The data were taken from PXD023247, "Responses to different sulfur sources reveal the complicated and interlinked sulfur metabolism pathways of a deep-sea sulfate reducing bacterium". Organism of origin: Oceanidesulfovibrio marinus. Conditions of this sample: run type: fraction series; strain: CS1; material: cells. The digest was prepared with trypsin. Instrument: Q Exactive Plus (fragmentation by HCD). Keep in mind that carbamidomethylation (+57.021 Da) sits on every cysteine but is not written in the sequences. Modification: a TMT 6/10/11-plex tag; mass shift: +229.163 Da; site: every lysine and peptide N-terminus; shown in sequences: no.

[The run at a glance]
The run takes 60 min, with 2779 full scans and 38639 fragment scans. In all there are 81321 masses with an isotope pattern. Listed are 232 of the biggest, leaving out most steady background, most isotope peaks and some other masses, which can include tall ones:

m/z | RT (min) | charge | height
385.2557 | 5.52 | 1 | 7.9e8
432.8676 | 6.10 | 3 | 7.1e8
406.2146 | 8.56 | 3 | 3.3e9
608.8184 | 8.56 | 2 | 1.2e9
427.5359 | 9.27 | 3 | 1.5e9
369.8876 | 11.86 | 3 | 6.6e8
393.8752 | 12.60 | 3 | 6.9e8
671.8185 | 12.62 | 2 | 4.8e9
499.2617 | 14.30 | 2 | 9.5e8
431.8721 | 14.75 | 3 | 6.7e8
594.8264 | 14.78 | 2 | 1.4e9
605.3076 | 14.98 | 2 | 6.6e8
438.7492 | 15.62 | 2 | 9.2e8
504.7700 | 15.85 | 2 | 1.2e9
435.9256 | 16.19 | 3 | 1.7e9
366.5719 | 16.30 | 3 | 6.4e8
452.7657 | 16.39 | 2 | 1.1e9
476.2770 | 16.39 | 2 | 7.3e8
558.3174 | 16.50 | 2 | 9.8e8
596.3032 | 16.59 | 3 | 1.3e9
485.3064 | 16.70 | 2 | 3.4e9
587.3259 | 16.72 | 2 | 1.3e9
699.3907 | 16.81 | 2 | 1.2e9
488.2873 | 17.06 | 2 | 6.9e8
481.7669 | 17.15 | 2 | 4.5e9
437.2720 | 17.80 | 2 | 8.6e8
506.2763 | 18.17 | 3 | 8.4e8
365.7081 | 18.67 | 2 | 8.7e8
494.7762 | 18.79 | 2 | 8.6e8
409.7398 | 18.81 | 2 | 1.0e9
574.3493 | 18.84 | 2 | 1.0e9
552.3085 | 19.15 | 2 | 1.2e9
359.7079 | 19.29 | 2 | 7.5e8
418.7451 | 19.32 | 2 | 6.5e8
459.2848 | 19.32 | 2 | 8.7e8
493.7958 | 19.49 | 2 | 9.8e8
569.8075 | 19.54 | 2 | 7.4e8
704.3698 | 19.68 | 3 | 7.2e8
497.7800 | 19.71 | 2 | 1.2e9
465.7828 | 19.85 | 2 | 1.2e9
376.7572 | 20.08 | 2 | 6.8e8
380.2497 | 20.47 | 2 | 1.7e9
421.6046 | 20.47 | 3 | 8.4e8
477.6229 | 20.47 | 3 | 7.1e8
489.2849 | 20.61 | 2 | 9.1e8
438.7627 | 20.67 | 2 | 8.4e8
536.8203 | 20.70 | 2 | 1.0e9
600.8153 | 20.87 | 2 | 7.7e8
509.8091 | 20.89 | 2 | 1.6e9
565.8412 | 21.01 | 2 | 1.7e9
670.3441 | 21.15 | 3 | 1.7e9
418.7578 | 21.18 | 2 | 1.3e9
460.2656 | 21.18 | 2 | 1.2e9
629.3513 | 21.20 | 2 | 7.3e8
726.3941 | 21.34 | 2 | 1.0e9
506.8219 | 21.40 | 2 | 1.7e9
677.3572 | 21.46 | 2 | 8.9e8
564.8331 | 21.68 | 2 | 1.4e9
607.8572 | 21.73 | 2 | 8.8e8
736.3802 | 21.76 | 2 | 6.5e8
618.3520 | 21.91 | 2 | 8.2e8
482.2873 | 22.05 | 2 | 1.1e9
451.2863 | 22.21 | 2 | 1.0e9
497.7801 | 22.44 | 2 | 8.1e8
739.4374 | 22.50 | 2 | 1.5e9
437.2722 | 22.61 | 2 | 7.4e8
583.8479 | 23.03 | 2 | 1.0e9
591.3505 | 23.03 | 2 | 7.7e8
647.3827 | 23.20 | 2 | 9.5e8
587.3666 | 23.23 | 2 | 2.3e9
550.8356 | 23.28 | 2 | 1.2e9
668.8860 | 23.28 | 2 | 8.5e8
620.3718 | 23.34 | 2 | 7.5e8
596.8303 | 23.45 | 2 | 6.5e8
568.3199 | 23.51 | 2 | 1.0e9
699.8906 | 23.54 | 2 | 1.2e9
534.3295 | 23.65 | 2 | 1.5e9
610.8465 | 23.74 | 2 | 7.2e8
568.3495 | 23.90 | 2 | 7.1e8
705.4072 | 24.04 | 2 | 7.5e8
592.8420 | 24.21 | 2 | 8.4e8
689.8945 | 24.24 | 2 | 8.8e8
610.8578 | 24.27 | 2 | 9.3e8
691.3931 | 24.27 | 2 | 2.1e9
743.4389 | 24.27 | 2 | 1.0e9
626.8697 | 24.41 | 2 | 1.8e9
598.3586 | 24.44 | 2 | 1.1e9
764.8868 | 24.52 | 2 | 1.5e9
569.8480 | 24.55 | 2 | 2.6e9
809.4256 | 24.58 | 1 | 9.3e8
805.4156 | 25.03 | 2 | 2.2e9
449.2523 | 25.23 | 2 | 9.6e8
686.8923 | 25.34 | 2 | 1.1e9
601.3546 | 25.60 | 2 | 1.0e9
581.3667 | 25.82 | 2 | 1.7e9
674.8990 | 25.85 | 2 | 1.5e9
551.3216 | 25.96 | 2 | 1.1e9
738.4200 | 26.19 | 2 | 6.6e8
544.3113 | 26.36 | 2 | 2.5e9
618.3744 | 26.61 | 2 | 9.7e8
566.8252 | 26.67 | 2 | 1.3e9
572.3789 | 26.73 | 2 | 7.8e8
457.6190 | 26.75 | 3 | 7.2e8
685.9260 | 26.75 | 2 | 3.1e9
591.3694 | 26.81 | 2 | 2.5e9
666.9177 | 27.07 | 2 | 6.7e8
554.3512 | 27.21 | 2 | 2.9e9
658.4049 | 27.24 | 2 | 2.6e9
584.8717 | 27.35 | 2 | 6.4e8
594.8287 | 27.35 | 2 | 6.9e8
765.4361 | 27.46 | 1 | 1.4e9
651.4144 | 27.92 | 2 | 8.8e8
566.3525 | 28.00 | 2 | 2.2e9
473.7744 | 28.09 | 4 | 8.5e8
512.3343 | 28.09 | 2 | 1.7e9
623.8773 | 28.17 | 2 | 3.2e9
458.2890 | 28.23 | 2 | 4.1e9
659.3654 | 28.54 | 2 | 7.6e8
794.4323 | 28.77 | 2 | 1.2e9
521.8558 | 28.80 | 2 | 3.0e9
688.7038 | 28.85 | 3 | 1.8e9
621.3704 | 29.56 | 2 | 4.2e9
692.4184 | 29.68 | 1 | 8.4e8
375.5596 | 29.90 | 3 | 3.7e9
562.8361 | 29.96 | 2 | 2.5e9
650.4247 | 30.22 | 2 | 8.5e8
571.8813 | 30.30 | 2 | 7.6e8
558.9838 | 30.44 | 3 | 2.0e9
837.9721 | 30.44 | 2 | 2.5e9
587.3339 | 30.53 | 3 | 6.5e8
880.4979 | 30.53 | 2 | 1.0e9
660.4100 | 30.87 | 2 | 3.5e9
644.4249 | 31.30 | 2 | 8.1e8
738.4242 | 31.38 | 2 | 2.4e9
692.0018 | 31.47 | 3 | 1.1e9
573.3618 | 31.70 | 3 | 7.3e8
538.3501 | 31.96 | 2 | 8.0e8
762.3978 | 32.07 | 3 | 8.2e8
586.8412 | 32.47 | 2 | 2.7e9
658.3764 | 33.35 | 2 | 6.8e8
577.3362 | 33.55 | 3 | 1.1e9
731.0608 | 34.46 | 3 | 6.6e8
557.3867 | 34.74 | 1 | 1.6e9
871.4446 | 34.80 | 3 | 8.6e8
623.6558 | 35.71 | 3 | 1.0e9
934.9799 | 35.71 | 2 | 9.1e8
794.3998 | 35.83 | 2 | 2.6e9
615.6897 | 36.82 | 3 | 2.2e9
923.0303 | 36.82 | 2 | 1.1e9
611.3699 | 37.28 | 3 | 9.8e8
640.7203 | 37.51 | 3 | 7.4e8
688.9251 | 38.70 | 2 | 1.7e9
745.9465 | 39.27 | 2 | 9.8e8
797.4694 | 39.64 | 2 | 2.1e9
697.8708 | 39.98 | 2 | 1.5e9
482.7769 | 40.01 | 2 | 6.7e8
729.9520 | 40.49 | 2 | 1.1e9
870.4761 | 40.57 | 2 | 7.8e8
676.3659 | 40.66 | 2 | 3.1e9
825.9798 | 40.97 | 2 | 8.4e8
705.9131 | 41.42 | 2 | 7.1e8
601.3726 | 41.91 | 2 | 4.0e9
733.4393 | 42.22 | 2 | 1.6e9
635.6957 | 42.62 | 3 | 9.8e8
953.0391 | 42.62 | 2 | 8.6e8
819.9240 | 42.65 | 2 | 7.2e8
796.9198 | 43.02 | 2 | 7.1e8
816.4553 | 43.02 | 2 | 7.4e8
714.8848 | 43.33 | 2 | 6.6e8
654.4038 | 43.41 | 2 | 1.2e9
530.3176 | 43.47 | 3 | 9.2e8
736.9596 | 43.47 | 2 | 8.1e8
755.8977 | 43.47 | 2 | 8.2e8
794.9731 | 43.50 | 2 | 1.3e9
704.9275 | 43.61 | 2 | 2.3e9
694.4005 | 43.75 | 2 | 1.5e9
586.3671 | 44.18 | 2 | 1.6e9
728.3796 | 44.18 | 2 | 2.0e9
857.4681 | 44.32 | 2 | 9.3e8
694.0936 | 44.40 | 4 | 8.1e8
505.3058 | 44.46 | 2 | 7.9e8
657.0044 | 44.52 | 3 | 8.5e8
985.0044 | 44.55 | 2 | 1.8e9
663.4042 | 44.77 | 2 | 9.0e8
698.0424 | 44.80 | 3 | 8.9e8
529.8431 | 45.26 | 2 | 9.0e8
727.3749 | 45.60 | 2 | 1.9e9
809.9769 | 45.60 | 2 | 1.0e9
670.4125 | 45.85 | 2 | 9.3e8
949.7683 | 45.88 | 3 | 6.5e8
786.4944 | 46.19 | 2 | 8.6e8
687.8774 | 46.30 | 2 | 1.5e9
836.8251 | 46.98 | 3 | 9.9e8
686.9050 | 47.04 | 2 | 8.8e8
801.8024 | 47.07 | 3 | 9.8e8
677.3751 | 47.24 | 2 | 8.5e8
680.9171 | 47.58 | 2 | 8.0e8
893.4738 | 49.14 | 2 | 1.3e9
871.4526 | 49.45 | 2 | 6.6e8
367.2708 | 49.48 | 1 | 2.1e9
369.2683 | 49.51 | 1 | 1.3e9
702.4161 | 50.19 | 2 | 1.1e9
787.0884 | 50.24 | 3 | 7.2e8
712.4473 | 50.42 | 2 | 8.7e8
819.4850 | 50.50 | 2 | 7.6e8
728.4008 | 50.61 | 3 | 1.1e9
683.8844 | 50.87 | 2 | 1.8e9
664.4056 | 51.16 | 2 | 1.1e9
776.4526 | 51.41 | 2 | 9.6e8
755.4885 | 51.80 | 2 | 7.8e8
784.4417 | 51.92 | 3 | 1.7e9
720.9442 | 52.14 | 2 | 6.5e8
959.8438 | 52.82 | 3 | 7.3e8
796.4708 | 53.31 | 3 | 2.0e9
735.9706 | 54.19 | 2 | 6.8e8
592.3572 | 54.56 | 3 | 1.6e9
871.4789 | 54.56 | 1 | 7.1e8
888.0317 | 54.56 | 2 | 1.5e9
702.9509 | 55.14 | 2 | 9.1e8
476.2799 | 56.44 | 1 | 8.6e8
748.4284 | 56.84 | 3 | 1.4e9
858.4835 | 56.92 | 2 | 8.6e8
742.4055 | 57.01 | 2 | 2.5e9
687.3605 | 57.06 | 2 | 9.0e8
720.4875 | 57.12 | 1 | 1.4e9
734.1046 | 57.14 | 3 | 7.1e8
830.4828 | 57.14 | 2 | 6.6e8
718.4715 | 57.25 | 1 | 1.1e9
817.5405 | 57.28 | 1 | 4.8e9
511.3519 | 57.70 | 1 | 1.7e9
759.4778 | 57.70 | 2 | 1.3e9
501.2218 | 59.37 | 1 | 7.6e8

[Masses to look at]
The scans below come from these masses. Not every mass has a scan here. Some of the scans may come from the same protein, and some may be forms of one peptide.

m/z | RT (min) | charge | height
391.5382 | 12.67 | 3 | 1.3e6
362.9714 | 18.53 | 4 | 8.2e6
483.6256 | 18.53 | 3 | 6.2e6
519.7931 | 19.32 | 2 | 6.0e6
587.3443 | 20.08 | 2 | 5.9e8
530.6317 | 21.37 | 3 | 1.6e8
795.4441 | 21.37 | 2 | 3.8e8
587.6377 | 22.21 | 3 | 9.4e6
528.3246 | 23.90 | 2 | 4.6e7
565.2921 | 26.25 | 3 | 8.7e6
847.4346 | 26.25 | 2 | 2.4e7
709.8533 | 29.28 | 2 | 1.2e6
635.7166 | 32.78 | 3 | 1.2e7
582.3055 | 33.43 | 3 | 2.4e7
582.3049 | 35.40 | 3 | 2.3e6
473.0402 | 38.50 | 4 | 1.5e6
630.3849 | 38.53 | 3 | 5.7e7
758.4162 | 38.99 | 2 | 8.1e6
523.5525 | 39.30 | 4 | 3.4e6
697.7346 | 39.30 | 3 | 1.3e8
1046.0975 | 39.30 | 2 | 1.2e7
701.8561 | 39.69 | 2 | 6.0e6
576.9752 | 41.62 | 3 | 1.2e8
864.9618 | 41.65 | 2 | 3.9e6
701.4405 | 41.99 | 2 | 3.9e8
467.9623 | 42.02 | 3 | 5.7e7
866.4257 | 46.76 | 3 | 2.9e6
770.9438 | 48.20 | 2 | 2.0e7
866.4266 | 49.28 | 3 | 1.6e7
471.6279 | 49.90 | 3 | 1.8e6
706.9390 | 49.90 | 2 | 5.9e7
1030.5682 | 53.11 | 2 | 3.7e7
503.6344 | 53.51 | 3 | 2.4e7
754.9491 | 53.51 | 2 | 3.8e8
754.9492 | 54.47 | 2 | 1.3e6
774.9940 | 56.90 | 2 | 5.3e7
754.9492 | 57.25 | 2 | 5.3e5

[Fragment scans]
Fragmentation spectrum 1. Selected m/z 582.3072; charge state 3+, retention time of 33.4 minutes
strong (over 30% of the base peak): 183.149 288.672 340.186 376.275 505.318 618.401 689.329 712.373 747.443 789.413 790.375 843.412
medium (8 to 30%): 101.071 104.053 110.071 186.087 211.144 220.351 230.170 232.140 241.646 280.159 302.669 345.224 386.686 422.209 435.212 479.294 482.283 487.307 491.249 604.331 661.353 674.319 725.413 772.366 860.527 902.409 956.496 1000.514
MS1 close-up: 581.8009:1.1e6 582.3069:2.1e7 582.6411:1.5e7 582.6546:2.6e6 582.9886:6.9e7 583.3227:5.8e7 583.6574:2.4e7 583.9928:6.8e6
Best hit: M[Oxidation]NIGQIMETHLGR - secure, 99%
Explained peaks: y2 +GR at 232.140, y3 +L at 345.224, y4 +H at 482.283, y4++ at 241.646, y6 +ET at 712.373, y7 +M at 843.412, y7++ at 422.209, y8 +I at 956.496, b2 +M[Oxidation]N at 491.249, b3 +I at 604.331, b4 +G at 661.353, b5 +Q at 789.413, b5-CH4SO at 725.413, imm(Q) at 101.071, imm(M) at 104.053, imm(H) at 110.071, whole tag at 230.170

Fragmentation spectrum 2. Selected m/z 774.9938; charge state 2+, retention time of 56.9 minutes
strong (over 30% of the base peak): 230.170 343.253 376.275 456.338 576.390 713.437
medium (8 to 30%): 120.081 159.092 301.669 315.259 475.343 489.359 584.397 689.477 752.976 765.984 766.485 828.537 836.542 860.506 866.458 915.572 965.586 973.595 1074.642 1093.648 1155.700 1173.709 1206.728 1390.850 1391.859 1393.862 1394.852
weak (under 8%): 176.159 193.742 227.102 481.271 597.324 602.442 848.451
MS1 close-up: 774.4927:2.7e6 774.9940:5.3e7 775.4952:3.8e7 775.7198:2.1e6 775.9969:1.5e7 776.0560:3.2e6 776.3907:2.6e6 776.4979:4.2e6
Best hit: LLQEFLTVK - secure, 99%
Explained peaks: y1 +K at 376.275, y2 +V at 475.343, y3 +T at 576.390, y4 +L at 689.477, y5 +F at 836.542, y6 +E at 965.586, y7 +Q at 1093.648, y8 +L at 1206.728, b1 +L at 343.253, b2 +L at 456.338, b3 +Q at 584.397, b4 +E at 713.437, b5 +F at 860.506, b6 +L at 973.595, b7 +T at 1074.642, b8 +V at 1173.709, b8-H2O at 1155.700, a1 at 315.259, parent-H2O++ at 765.984, parent-NH3++ at 766.485, imm(F) at 120.081, whole tag at 230.170

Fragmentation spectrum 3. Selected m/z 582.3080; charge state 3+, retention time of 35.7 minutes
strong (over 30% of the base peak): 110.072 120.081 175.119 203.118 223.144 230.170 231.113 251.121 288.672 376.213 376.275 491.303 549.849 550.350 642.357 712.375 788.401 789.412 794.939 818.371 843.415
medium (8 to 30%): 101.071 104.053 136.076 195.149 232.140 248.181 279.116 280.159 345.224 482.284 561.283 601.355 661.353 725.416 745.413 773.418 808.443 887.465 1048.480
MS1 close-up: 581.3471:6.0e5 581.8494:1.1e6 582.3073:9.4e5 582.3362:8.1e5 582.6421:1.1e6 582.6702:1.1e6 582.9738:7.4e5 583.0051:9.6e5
The same precursor as scan 1, but 2 min later. Recurring here: that scan's b4, b5, y2, y3, y4, y6 and y7.
Best hit: M[Oxidation]NIGQIMETHLGR - secure, 99%
Explained peaks: y1 +R at 175.119, y2 +G at 232.140, y3 +L at 345.224, y4 +H at 482.284, y6 +ET at 712.375, y7 +M at 843.415, b4 at 661.353, b5 +Q at 789.412, b5-CH4SO at 725.416, imm(Q) at 101.071, imm(M) at 104.053, imm(H) at 110.072, whole tag at 230.170

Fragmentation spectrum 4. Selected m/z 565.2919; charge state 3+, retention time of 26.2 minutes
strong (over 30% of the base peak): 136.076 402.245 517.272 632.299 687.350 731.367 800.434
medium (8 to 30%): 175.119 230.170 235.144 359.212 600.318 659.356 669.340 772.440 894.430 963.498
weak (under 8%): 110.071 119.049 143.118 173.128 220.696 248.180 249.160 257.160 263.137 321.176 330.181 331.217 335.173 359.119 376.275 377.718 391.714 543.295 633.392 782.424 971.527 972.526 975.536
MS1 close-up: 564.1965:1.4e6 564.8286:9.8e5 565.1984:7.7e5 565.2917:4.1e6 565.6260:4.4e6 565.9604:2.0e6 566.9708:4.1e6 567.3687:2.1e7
Best hit: EPSGSIYVDDGAVR - secure, 99%
Explained peaks: y1 +R at 175.119, y4 +GAV at 402.245, y5 +D at 517.272, y6 +D at 632.299, y7 +V at 731.367, y8 +Y at 894.430, b1 +E at 359.212, b3 +PS at 543.295, b4 +G at 600.318, b5 +S at 687.350, b6 +I at 800.434, b7 +Y at 963.498, y2-NH3 at 257.160, b5-H2O at 669.340, b6-H2O at 782.424, a1 at 331.217, a5 at 659.356, a6 at 772.440, YV-CO internal at 235.144, YV internal at 263.137, DDGA internal at 359.119, imm(Y) at 136.076, whole tag at 230.170

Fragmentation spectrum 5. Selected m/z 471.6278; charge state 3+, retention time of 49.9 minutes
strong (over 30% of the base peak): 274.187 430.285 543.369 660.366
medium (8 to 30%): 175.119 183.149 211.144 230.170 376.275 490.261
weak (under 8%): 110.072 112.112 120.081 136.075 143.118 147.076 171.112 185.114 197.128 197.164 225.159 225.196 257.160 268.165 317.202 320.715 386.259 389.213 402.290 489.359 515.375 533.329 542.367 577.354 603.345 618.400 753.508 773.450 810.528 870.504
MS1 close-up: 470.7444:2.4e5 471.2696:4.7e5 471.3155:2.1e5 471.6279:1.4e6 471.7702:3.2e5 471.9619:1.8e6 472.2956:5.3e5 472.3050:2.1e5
Best hit: SLLPIGITDVR - secure, 99%
Explained peaks: y1 +R at 175.119, y2 +V at 274.187, y3 +D at 389.213, y4 +T at 490.261, y5 +I at 603.345, y6 +G at 660.366, y7 +I at 773.450, y8 +P at 870.504, b1 +S at 317.202, b2 +L at 430.285, b3 +L at 543.369, b5 +PI at 753.508, b6 +G at 810.528, y2-NH3 at 257.160, a2 at 402.290, a3 at 515.375, IG-CO internal at 143.118, IG internal at 171.112, LP-CO internal at 183.149, LP internal at 211.144, PIG internal at 268.165, whole tag at 230.170

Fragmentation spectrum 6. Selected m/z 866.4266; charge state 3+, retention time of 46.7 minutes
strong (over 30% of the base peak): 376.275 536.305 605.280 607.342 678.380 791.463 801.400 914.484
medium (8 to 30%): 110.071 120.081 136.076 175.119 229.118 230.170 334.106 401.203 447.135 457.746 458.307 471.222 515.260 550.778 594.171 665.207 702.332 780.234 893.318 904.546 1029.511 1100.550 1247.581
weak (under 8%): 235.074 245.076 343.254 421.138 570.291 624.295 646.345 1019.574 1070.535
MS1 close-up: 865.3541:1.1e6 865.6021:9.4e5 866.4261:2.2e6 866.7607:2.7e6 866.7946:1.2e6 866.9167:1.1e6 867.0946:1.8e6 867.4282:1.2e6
Best hit: EMDPVIDAM[Oxidation]SDEDLLAACK - secure, 99%
Explained peaks: y1 +K at 376.275, y2 +C at 536.305, y3 +A at 607.342, y4 +A at 678.380, y5 +L at 791.463, y6 +L at 904.546, y7 +D at 1019.574, b3 +EMD at 605.280, b4 +P at 702.332, b5 +V at 801.400, b6 +I at 914.484, b7 +D at 1029.511, b8 +A at 1100.550, b9 +M[Oxidation] at 1247.581, ID internal at 229.118, M[Oxidation]S internal at 235.074, DE internal at 245.076, DAM[Oxidation] internal at 334.106, DAM[Oxidation]S internal at 421.138, SDED internal at 447.135, whole tag at 230.170

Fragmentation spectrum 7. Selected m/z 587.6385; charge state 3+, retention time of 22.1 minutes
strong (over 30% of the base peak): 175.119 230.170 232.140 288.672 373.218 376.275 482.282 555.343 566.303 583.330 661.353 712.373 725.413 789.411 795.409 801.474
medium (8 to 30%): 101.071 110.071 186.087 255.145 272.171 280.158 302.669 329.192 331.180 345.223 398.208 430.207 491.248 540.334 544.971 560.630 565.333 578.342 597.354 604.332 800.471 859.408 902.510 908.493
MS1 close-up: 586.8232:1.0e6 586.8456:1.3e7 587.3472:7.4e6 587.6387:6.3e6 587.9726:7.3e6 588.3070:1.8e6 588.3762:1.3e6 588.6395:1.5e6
Relative to scan 3, this peptide measures about 15.99 Da heavier. The peaks in common include scan 3's b4, b5, y1, y2, y3, y4 and y6. Shifted by that mass: scan 3's y7 to 859.408.
Best hit: M[Oxidation]NIGQIM[Oxidation]ETHLGR - secure, 99%
Explained peaks: y1 +R at 175.119, y2 +G at 232.140, y3 +L at 345.223, y4 +H at 482.282, y5 +T at 583.330, y6 +E at 712.373, y7 +M[Oxidation] at 859.408, y7++ at 430.207, b2 +M[Oxidation]N at 491.248, b3 +I at 604.332, b4 +G at 661.353, b5 +Q at 789.411, y5-NH3 at 566.303, y7-CH4SO at 795.409, y7-CH4SO++ at 398.208, y8-CH4SO at 908.493, b3-CH4SO at 540.334, b4-CH4SO at 597.354, b5-CH4SO at 725.413, imm(Q) at 101.071, imm(H) at 110.071, whole tag at 230.170

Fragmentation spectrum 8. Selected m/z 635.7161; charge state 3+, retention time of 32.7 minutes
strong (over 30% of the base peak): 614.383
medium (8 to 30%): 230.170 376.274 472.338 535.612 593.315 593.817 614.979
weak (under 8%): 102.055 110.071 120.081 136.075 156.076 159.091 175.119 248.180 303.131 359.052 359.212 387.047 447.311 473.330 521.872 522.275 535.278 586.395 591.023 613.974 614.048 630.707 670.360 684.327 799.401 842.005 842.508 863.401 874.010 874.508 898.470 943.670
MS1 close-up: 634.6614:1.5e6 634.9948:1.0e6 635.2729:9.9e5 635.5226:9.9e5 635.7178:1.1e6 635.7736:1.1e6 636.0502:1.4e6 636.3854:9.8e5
Best hit: EM[Oxidation]LDEVPIKK - probable, 90%
Explained peaks: y1 +K at 376.274, y4 +PIK at 943.670, y4++ at 472.338, y5++ +V at 521.872, y6++ +E at 586.395, b1 +E at 359.212, b5 at 863.401, b4-CH4SO at 670.360, b5-CH4SO at 799.401, b6-CH4SO at 898.470, parent-CH4SO+++ at 614.383, imm(E) at 102.055, whole tag at 230.170

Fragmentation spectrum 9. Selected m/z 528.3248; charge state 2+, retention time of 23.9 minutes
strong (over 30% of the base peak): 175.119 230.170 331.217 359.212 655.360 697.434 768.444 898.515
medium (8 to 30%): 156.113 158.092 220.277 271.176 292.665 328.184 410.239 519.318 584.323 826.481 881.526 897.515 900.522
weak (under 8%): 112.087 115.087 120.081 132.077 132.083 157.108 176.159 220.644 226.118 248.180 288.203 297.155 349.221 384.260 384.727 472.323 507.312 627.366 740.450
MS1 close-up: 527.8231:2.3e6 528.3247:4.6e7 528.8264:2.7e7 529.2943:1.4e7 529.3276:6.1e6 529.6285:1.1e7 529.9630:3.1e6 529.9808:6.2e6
Best hit: EPQALIR - secure, 98%
Explained peaks: y1 +R at 175.119, y2 +I at 288.203, y4 +AL at 472.323, y6 +PQ at 697.434, y6++ at 349.221, b1 +E at 359.212, b3 +PQ at 584.323, b4 +A at 655.360, b5 +L at 768.444, b6 +I at 881.526, y1-H2O at 157.108, y1-NH3 at 158.092, y2-NH3 at 271.176, y3-NH3 at 384.260, a1 at 331.217, a4 at 627.366, a5 at 740.450, parent-H2O++ at 519.318, PQ internal at 226.118, PQA internal at 297.155, PQAL internal at 410.239, imm(R-NH3) at 112.087, whole tag at 230.170

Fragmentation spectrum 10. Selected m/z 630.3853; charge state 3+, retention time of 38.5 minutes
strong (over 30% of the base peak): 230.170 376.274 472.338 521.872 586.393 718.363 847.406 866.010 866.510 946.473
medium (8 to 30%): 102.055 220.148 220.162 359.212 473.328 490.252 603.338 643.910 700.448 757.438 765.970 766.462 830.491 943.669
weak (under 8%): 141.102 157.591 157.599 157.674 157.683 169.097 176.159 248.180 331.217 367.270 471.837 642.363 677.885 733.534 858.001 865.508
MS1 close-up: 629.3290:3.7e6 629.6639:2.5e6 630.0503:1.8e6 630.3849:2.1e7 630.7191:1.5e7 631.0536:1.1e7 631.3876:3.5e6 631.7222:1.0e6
Against scan 8, the neutral mass is about 15.99 Da lighter. Shared peaks include that scan's b1, y1, y4, y4++, y5++ and y6++. Shifted by that mass: scan 8's b5 to 847.406.
Best hit: EMLDEVPIKK - secure, 99%
Explained peaks: y1 +K at 376.274, y2 +K at 733.534, y2++ at 367.270, y4 +PI at 943.669, y4++ at 472.338, y5++ +V at 521.872, y6++ +E at 586.393, y7++ +D at 643.910, y8++ +L at 700.448, y9++ +M at 765.970, b1 +E at 359.212, b2 +M at 490.252, b3 +L at 603.338, b4 +D at 718.363, b5 +E at 847.406, b6 +V at 946.473, b9++ +PIK at 757.438, a1 at 331.217, imm(E) at 102.055, whole tag at 230.170

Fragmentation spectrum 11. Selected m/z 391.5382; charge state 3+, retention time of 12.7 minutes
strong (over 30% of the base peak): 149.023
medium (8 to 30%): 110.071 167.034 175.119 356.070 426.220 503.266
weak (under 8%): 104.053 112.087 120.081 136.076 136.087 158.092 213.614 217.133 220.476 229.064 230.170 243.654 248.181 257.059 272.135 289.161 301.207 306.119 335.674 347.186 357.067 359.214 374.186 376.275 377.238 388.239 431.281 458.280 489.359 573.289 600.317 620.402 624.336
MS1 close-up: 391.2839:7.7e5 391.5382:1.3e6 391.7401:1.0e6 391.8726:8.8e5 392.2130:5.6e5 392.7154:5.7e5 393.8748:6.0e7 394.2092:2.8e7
Best hit: TGDPFHNR - secure, 99%
Explained peaks: y1 +R at 175.119, y2 +N at 289.161, y3 +H at 426.220, y3++ at 213.614, y4 +F at 573.289, y5++ +P at 335.674, b2 +TG at 388.239, b3 +D at 503.266, b4 +P at 600.317, y1-NH3 at 158.092, y2-NH3 at 272.135, imm(H) at 110.071, imm(R-NH3) at 112.087, imm(F) at 120.081, whole tag at 230.170

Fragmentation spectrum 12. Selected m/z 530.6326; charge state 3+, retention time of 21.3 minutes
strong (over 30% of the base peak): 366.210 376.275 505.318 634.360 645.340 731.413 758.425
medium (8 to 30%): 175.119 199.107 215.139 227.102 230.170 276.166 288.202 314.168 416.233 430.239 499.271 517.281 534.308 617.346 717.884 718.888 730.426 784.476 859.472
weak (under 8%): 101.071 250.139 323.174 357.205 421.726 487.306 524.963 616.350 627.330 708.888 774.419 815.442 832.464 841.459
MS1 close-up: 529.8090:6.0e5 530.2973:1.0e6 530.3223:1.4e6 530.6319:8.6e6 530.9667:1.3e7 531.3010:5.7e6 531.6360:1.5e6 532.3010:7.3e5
Best hit: GETQLTPEEK - secure, 99%
Explained peaks: y1 +K at 376.275, y2 +E at 505.318, y3 +E at 634.360, y4 +P at 731.413, y4++ at 366.210, y5 +T at 832.464, b2 +GE at 416.233, b3 +T at 517.281, b4 +Q at 645.340, b5 +L at 758.425, b6 +T at 859.472, y2-H2O at 487.306, y3-H2O at 616.350, y4-H2O++ at 357.205, y5-NH3 at 815.442, b3-H2O at 499.271, b4-H2O at 627.330, b6-H2O at 841.459, a4 at 617.346, a5 at 730.426, TP internal at 199.107, LT internal at 215.139, PE internal at 227.102, imm(Q) at 101.071, whole tag at 230.170

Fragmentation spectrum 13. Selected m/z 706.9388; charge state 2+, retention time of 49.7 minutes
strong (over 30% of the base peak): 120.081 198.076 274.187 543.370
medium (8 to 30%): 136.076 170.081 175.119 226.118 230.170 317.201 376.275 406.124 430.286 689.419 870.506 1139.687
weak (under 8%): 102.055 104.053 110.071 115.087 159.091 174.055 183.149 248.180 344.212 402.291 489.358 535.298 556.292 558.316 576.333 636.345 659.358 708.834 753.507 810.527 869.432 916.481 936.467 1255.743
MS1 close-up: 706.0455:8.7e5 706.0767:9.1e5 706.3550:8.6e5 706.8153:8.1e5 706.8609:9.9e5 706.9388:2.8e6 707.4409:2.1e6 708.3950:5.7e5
Same neutral mass as scan 5, in a different charge state and at about the same time. Shared peaks include that scan's b1, b2, b3, b5, b6, y1, y2 and y8.
Best hit: SLLPIGITDVR - secure, 99%
Explained peaks: y1 +R at 175.119, y2 +V at 274.187, y8 at 870.506, b1 +S at 317.201, b2 +L at 430.286, b3 +L at 543.370, b5 +PI at 753.507, b6 +G at 810.527, b9 +ITD at 1139.687, a2 at 402.291, whole tag at 230.170

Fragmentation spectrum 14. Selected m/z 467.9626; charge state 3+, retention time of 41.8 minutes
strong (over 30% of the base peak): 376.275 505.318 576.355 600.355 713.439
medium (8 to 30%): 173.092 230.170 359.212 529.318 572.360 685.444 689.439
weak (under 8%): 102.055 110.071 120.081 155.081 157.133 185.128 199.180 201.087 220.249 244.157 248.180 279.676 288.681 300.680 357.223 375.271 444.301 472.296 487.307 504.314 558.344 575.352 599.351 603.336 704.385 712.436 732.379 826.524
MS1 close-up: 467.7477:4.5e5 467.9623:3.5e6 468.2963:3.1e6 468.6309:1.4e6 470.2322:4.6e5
Best hit: EIGALIAEK - secure, 99%
Explained peaks: y1 +K at 376.275, y2 +E at 505.318, y3 +A at 576.355, y3++ at 288.681, y4 +I at 689.439, b1 +E at 359.212, b2 +I at 472.296, b3 +G at 529.318, b4 +A at 600.355, b5 +L at 713.439, b6 +I at 826.524, y2-H2O at 487.307, y2-H2O++ at 244.157, y3-H2O at 558.344, y3-H2O++ at 279.676, a2 at 444.301, a4 at 572.360, a5 at 685.444, AL-CO internal at 157.133, AE-CO internal at 173.092, AL internal at 185.128, AE internal at 201.087, imm(E) at 102.055, whole tag at 230.170

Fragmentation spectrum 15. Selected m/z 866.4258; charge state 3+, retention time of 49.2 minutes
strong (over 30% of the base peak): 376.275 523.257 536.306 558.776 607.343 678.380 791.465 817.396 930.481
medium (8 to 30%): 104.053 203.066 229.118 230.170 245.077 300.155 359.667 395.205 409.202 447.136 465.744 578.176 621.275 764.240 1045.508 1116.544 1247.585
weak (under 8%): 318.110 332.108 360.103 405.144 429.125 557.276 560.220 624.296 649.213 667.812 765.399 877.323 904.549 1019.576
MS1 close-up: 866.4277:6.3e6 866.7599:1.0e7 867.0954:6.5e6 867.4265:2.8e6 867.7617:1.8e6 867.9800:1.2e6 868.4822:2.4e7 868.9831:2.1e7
Same precursor as scan 6, but 2 min later. A modification may sit on another residue here, which would move the fragments between the two sites. Recurring here: that scan's b9, y1, y2, y3, y4, y5, y6 and y7.
Best hit: EM[Oxidation]DPVIDAMSDEDLLAACK - secure, 99%
Explained peaks: y1 +K at 376.275, y2 +C at 536.306, y3 +A at 607.343, y4 +A at 678.380, y5 +L at 791.465, y6 +L at 904.549, y7 +D at 1019.576, b3 +EM[Oxidation]D at 621.275, b5 +PV at 817.396, b6 +I at 930.481, b7 +D at 1045.508, b8 +A at 1116.544, b9 +M at 1247.585, b3-CH4SO at 557.276, SD internal at 203.066, ID internal at 229.118, DE internal at 245.077, IDA internal at 300.155, DAM internal at 318.110, SDE internal at 332.108, DED internal at 360.103, DAMS internal at 405.144, SDED internal at 447.136, imm(M) at 104.053, whole tag at 230.170

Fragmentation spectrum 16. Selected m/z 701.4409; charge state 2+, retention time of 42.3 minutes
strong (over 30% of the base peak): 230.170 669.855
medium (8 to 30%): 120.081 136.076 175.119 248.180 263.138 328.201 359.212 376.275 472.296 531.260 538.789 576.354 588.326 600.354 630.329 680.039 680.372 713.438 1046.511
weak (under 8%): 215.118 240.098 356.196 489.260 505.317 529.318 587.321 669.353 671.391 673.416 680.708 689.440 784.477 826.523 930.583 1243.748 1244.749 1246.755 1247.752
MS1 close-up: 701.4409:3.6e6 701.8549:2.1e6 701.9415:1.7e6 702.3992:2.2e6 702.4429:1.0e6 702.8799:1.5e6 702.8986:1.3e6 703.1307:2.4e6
Same neutral mass as scan 14, at another charge. Shared peaks include that scan's b3, b4, b5, b6, y1, y2, y3 and y4.
Best hit: EIGALIAEK - secure, 99%
Explained peaks: y1 +K at 376.275, y2 +E at 505.317, y3 +A at 576.354, y4 +I at 689.440, y7 +GAL at 930.583, b1 +E at 359.212, b2 +I at 472.296, b3 +G at 529.318, b4 +A at 600.354, b5 +L at 713.438, b6 +I at 826.523, whole tag at 230.170

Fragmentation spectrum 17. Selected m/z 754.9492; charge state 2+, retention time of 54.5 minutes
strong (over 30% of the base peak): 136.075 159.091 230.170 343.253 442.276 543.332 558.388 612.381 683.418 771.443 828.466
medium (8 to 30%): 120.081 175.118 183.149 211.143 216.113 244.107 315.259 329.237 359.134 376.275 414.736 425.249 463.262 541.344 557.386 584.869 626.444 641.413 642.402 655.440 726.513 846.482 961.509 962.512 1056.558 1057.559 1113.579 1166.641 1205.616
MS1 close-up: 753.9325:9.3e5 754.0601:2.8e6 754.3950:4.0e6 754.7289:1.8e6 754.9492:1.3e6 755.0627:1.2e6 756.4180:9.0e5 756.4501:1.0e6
Best hit: IWTFIENK - uncertain, 50%
Explained peaks: y1 +K at 376.275, y7 at 1166.641, b1 +I at 343.253, b3-H2O at 612.381, a1 at 315.259, imm(F) at 120.081, imm(W) at 159.091, whole tag at 230.170
Looks chimeric with: VVDVEGPMGWDYAAVPLGR/3 at m/z 754.06, with y1 at 175.118, y4 at 442.276, y5 at 541.344, b3 at 543.332, b4 at 642.402, y7 at 683.418, b5 at 771.443, b6 at 828.466, y8 at 846.482, y9 at 961.509, b8 at 1056.558, b9 at 1113.579

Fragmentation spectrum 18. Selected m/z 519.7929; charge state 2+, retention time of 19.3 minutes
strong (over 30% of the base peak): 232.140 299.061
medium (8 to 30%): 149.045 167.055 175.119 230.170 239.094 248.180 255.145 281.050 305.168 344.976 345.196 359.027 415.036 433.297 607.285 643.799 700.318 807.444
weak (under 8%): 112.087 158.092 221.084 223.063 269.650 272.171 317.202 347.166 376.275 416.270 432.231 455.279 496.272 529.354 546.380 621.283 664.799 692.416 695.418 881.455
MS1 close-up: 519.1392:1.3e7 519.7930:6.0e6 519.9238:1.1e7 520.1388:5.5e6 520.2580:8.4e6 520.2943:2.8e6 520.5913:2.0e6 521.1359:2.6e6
Best hit: SVLYDGR - secure, 99%
Explained peaks: y1 +R at 175.119, y2 +G at 232.140, y3 +D at 347.166, b1 +S at 317.202, b2 +V at 416.270, b3 +L at 529.354, b4 +Y at 692.416, b5 +D at 807.444, y1-NH3 at 158.092, imm(R-NH3) at 112.087, whole tag at 230.170

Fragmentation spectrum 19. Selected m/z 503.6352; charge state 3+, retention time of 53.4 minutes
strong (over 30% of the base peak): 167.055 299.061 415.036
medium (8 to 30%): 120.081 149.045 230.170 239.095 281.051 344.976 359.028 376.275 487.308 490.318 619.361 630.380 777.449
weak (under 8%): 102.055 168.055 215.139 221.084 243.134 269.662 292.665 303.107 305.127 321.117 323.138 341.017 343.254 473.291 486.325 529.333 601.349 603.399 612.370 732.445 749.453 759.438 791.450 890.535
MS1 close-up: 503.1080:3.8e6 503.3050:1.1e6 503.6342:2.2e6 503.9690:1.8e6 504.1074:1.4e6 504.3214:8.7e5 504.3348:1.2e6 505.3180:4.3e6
Best hit: IWTFIENK - secure, 99%
Explained peaks: y1 +K at 376.275, y2 +N at 490.318, y3 +E at 619.361, y4 +I at 732.445, b1 +I at 343.254, b2 +W at 529.333, b3 +T at 630.380, b4 +F at 777.449, b5 +I at 890.535, y2-NH3 at 473.291, y3-H2O at 601.349, b3-H2O at 612.370, b4-H2O at 759.438, a4 at 749.453, imm(E) at 102.055, imm(F) at 120.081, whole tag at 230.170

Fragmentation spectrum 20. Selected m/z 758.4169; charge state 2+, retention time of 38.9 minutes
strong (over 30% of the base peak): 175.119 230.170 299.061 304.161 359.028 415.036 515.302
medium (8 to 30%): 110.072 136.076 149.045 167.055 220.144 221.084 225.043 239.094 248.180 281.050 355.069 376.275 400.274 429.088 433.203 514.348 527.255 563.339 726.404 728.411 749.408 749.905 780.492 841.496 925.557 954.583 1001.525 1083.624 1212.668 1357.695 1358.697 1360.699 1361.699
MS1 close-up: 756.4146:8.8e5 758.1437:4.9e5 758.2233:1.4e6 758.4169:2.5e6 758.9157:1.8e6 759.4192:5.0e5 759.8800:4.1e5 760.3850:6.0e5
Best hit: GLDVNLIEEER - secure, 99%
Explained peaks: y1 +R at 175.119, y2 +E at 304.161, y3 +E at 433.203, y8 at 1001.525, b2 +GL at 400.274, b3 +D at 515.302, b5 +VN at 728.411, b6 +L at 841.496, b7 +I at 954.583, b8 +E at 1083.624, b9 +E at 1212.668, parent-H2O++ at 749.408, parent-NH3++ at 749.905, whole tag at 230.170

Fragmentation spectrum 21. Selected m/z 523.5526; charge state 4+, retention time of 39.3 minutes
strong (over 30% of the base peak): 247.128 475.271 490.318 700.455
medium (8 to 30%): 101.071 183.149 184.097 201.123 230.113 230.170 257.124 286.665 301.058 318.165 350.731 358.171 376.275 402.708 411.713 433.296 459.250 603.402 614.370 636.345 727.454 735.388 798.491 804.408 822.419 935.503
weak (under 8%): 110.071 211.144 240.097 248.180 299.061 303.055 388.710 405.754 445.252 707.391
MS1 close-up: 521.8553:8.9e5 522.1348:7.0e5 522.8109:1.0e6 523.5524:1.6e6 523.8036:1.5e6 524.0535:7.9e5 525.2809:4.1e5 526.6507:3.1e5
Best hit: STGPYSLVTQQPLGGK - secure, 99%
Explained peaks: y1 +K at 376.275, y2 +G at 433.296, y3 +G at 490.318, y4 +L at 603.402, y5 +P at 700.455, y5++ at 350.731, b3 +STG at 475.271, b5 +PY at 735.388, b6 +S at 822.419, b7 +L at 935.503, b6-H2O at 804.408, a5 at 707.391, PL-CO internal at 183.149, SL internal at 201.123, PL internal at 211.144, TQ internal at 230.113, QQ internal at 257.124, TQQ internal at 358.171, imm(Q) at 101.071, whole tag at 230.170

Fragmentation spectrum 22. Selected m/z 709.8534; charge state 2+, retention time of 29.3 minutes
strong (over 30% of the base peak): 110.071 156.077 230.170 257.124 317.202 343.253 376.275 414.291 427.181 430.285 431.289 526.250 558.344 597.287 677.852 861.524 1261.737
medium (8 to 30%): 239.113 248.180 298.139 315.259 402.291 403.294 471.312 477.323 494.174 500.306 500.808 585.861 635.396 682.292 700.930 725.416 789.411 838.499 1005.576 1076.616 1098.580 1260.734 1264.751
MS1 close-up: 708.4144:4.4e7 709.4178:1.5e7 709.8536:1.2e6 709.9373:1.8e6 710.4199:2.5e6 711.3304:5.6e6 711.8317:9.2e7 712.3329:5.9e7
Best hit: M[Oxidation]NIGQIMETH - favoured, 65%
Explained peaks: y1 +H at 156.077, y2 +T at 257.124, b5 at 789.411, y2-H2O at 239.113, b5-CH4SO at 725.416, b6-CH4SO at 838.499, b8-CH4SO at 1098.580, parent-CH4SO++ at 677.852, imm(H) at 110.071, whole tag at 230.170

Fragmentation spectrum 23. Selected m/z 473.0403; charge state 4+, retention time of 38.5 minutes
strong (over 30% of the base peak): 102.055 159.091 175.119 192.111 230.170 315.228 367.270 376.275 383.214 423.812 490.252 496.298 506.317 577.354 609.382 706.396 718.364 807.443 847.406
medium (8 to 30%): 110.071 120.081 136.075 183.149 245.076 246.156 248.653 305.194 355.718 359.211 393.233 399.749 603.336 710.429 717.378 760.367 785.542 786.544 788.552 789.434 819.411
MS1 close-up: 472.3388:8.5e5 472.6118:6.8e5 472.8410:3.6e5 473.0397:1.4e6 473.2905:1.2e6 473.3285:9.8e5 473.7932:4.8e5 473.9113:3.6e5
The same neutral mass as scan 10, in a different charge state and at about the same time. Recurring here: scan 10's b1, b2, b3, b4, b5, y1 and y2++.
Best hit: EMLDEVPIKK - secure, 99%
Explained peaks: y1 +K at 376.275, y2++ +K at 367.270, y3++ +I at 423.812, y4+++ +P at 315.228, b1 +E at 359.211, b2 +M at 490.252, b3 +L at 603.336, b4 +D at 718.364, b5 +E at 847.406, a5 at 819.411, imm(E) at 102.055, whole tag at 230.170
Looks chimeric with: YLAETLLHAR/3 at m/z 472.61, with y1 at 175.119, y2 at 246.156, y3 at 383.214, y4 at 496.298, b2 at 506.317, b3 at 577.354, y5 at 609.382, b4 at 706.396, y6 at 710.429, b5 at 807.443

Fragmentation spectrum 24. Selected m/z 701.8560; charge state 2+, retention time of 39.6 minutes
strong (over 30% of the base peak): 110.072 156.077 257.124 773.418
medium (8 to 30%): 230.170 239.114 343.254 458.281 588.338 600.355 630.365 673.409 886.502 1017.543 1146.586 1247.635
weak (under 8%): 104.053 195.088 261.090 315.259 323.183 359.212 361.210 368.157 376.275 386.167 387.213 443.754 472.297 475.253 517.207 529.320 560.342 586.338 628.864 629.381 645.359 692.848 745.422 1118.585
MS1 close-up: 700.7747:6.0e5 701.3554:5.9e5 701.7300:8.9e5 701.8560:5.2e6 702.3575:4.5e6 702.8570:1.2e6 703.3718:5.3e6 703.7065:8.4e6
Best hit: MNIGQIMETH - secure, 99%
Explained peaks: y1 +H at 156.077, y2 +T at 257.124, y3 +E at 386.167, y4 +M at 517.207, b1 +M at 361.210, b2 +N at 475.253, b3 +I at 588.338, b4 +G at 645.359, b5 +Q at 773.418, b6 +I at 886.502, b7 +M at 1017.543, b8 +E at 1146.586, b9 +T at 1247.635, y2-H2O at 239.114, y3-H2O at 368.157, a3 at 560.342, a5 at 745.422, a8 at 1118.585, parent-H2O++ at 692.848, ME internal at 261.090, imm(M) at 104.053, imm(H) at 110.072, whole tag at 230.170

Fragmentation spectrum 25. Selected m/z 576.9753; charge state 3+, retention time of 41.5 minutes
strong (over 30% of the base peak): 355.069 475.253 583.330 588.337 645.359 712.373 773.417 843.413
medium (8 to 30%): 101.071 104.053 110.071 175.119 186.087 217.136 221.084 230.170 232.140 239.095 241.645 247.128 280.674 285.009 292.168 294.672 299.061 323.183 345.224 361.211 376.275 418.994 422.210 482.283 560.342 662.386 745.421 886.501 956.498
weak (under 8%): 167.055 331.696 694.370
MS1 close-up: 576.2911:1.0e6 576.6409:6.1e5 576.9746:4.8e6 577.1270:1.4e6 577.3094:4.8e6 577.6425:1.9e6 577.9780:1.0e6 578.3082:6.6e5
Relative to scan 1, this peptide measures about 16.00 Da lighter. Shared peaks include scan 1's y2, y3, y4, y4++, y6, y7, y7++ and y8. Shifted by that mass: scan 1's b2 to 475.253, b3 to 588.337, b4 to 645.359, b5 to 773.417.
Best hit: MNIGQIMETHLGR - secure, 99%
Explained peaks: y1 +R at 175.119, y2 +G at 232.140, y3 +L at 345.224, y4 +H at 482.283, y4++ at 241.645, y5 +T at 583.330, y5++ at 292.168, y6 +E at 712.373, y7 +M at 843.413, y7++ at 422.210, y8 +I at 956.498, b1 +M at 361.211, b2 +N at 475.253, b3 +I at 588.337, b4 +G at 645.359, b5 +Q at 773.417, b6 +I at 886.501, a3 at 560.342, a5 at 745.421, GQ internal at 186.087, imm(Q) at 101.071, imm(M) at 104.053, imm(H) at 110.071, whole tag at 230.170

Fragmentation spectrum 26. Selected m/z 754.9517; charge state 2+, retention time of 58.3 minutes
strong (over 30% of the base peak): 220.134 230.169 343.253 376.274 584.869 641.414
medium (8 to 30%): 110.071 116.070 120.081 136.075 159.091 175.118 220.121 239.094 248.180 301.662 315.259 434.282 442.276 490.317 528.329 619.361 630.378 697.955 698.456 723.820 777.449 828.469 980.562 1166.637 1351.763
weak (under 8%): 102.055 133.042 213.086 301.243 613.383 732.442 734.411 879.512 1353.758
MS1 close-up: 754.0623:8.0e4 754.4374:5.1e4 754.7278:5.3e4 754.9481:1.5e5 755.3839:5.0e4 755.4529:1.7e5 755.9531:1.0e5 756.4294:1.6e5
The same neutral mass as scan 19, at another charge, but 5 min later. The peaks in common include that scan's b1, b3, b4, y1, y2, y3 and y4.
Best hit: IWTFIENK - secure, 99%
Explained peaks: y1 +K at 376.274, y2 +N at 490.317, y3 +E at 619.361, y4 +I at 732.442, y5 +F at 879.512, y6 +T at 980.562, y7 +W at 1166.637, b1 +I at 343.253, b3 +WT at 630.378, b4 +F at 777.449, a1 at 315.259, imm(E) at 102.055, imm(F) at 120.081, imm(W) at 159.091, whole tag at 230.169

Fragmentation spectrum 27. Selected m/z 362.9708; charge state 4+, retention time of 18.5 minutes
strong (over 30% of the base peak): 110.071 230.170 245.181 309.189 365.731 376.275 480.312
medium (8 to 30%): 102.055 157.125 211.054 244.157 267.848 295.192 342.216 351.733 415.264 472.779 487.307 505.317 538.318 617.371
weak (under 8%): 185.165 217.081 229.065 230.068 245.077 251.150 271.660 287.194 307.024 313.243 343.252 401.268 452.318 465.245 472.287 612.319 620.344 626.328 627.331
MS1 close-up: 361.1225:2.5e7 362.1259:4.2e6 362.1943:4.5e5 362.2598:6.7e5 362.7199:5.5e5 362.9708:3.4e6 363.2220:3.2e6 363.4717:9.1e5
Best hit: LHHLVDEK - secure, 99%
Explained peaks: y1 +K at 376.275, y2 +E at 505.317, y3 +D at 620.344, b1 +L at 343.252, b2 +H at 480.312, b3 +H at 617.371, b3++ at 309.189, b4++ +L at 365.731, b4+++ at 244.157, b5++ +V at 415.264, b6++ +D at 472.779, y2-H2O at 487.307, a2 at 452.318, DE-CO internal at 217.081, DE internal at 245.077, HL internal at 251.150, HLVD internal at 465.245, imm(E) at 102.055, imm(H) at 110.071, whole tag at 230.170

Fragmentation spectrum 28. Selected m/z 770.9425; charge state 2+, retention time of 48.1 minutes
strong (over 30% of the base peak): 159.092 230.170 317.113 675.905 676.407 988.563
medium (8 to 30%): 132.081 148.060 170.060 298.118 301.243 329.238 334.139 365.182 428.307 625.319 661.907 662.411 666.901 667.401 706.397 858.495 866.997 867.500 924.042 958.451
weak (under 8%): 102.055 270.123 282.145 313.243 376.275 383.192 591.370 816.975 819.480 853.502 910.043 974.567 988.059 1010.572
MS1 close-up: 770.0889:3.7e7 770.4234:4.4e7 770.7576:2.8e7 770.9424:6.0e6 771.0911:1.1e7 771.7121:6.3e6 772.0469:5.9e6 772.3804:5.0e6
Best hit: not identified

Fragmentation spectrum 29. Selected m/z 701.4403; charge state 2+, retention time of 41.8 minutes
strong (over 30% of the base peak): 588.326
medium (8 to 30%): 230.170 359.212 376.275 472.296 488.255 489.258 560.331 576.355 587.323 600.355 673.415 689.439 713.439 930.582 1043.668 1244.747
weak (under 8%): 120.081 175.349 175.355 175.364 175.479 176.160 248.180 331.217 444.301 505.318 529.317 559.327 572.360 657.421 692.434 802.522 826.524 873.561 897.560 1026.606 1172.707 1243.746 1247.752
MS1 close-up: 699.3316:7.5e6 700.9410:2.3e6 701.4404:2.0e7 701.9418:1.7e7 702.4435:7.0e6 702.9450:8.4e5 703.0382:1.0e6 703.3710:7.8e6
The same neutral mass as scan 14, at another charge and at about the same time. The peaks in common include that scan's b3, b4, b5, b6, y1, y2, y3 and y4.
Best hit: EIGALIAEK - secure, 99%
Explained peaks: y1 +K at 376.275, y2 +E at 505.318, y3 +A at 576.355, y4 +I at 689.439, y5 +L at 802.522, y6 +A at 873.561, y7 +G at 930.582, y8 +I at 1043.668, b1 +E at 359.212, b2 +I at 472.296, b3 +G at 529.317, b4 +A at 600.355, b5 +L at 713.439, b6 +I at 826.524, b7 +A at 897.560, b8 +E at 1026.606, y3-NH3 at 559.327, a1 at 331.217, a2 at 444.301, a4 at 572.360, parent-H2O++ at 692.434, whole tag at 230.170

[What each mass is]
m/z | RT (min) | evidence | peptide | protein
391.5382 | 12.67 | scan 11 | TGDPFHNR | rpoB
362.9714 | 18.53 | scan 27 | LHHLVDEK | rpoB
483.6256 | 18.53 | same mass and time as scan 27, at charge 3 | LHHLVDEK | rpoB
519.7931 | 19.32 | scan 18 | SVLYDGR | rpoB
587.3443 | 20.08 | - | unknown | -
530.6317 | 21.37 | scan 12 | GETQLTPEEK | rpoB
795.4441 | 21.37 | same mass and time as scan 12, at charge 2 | GETQLTPEEK | rpoB
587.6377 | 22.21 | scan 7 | M[Oxidation]NIGQIM[Oxidation]ETHLGR | rpoB
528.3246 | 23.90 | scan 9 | EPQALIR | proB
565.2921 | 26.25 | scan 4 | EPSGSIYVDDGAVR | proB
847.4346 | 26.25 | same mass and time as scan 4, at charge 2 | EPSGSIYVDDGAVR | proB
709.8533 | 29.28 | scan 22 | M[Oxidation]NIGQIMETH (uncertain) | rpoB, if the peptide is right
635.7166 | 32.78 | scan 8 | EM[Oxidation]LDEVPIKK | rpoB
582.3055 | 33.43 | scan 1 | M[Oxidation]NIGQIMETHLGR | rpoB
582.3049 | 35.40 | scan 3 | M[Oxidation]NIGQIMETHLGR | rpoB
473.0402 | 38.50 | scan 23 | EMLDEVPIKK | rpoB
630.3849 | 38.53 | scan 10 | EMLDEVPIKK | rpoB
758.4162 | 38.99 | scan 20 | GLDVNLIEEER | rpoB
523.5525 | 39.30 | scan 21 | STGPYSLVTQQPLGGK | rpoB
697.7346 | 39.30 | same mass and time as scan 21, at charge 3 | STGPYSLVTQQPLGGK | rpoB
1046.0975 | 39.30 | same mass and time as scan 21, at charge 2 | STGPYSLVTQQPLGGK | rpoB
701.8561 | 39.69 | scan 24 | MNIGQIMETH | rpoB
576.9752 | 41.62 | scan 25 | MNIGQIMETHLGR | rpoB
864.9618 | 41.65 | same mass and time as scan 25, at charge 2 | MNIGQIMETHLGR | rpoB
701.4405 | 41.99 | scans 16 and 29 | EIGALIAEK | rpoB
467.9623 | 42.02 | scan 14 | EIGALIAEK | rpoB
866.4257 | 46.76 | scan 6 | EMDPVIDAM[Oxidation]SDEDLLAACK | rpoB
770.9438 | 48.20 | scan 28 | unknown | -
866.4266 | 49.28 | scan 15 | EM[Oxidation]DPVIDAMSDEDLLAACK | rpoB
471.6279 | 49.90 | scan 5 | SLLPIGITDVR | proB
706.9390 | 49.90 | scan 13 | SLLPIGITDVR | proB
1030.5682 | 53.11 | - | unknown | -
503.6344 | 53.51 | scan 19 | IWTFIENK | rpoB
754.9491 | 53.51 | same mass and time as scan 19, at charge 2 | IWTFIENK | rpoB
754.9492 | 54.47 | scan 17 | IWTFIENK (uncertain) | rpoB, if the peptide is right
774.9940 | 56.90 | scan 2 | LLQEFLTVK | rpoB
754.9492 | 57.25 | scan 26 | IWTFIENK | rpoB

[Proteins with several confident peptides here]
- Scans 1, 2, 3, 6, 7, 8, 10, 11, 12, 14, 15, 16, 18, 19, 20, 21, 23, 24, 25, 26, 27 and 29: 13 peptides of DNA-directed RNA polymerase subunit beta (rpoB, A0ABX6NLD5). These scans cover residues 891-900, 975-982, 1007-1016, 1126-1138, 1142-1150, 1172-1190, 1226-1240, 1251-1258, 1263-1278, 1302-1310 and 1350-1360 of its 1367 residues. Scans 17 and 22 may belong here too.
- Scans 4, 5, 9 and 13: 3 peptides of Glutamate 5-kinase (proB, A0A6P1ZGX7). These scans cover residues 253-259, 289-302 and 310-320 of its 395 residues.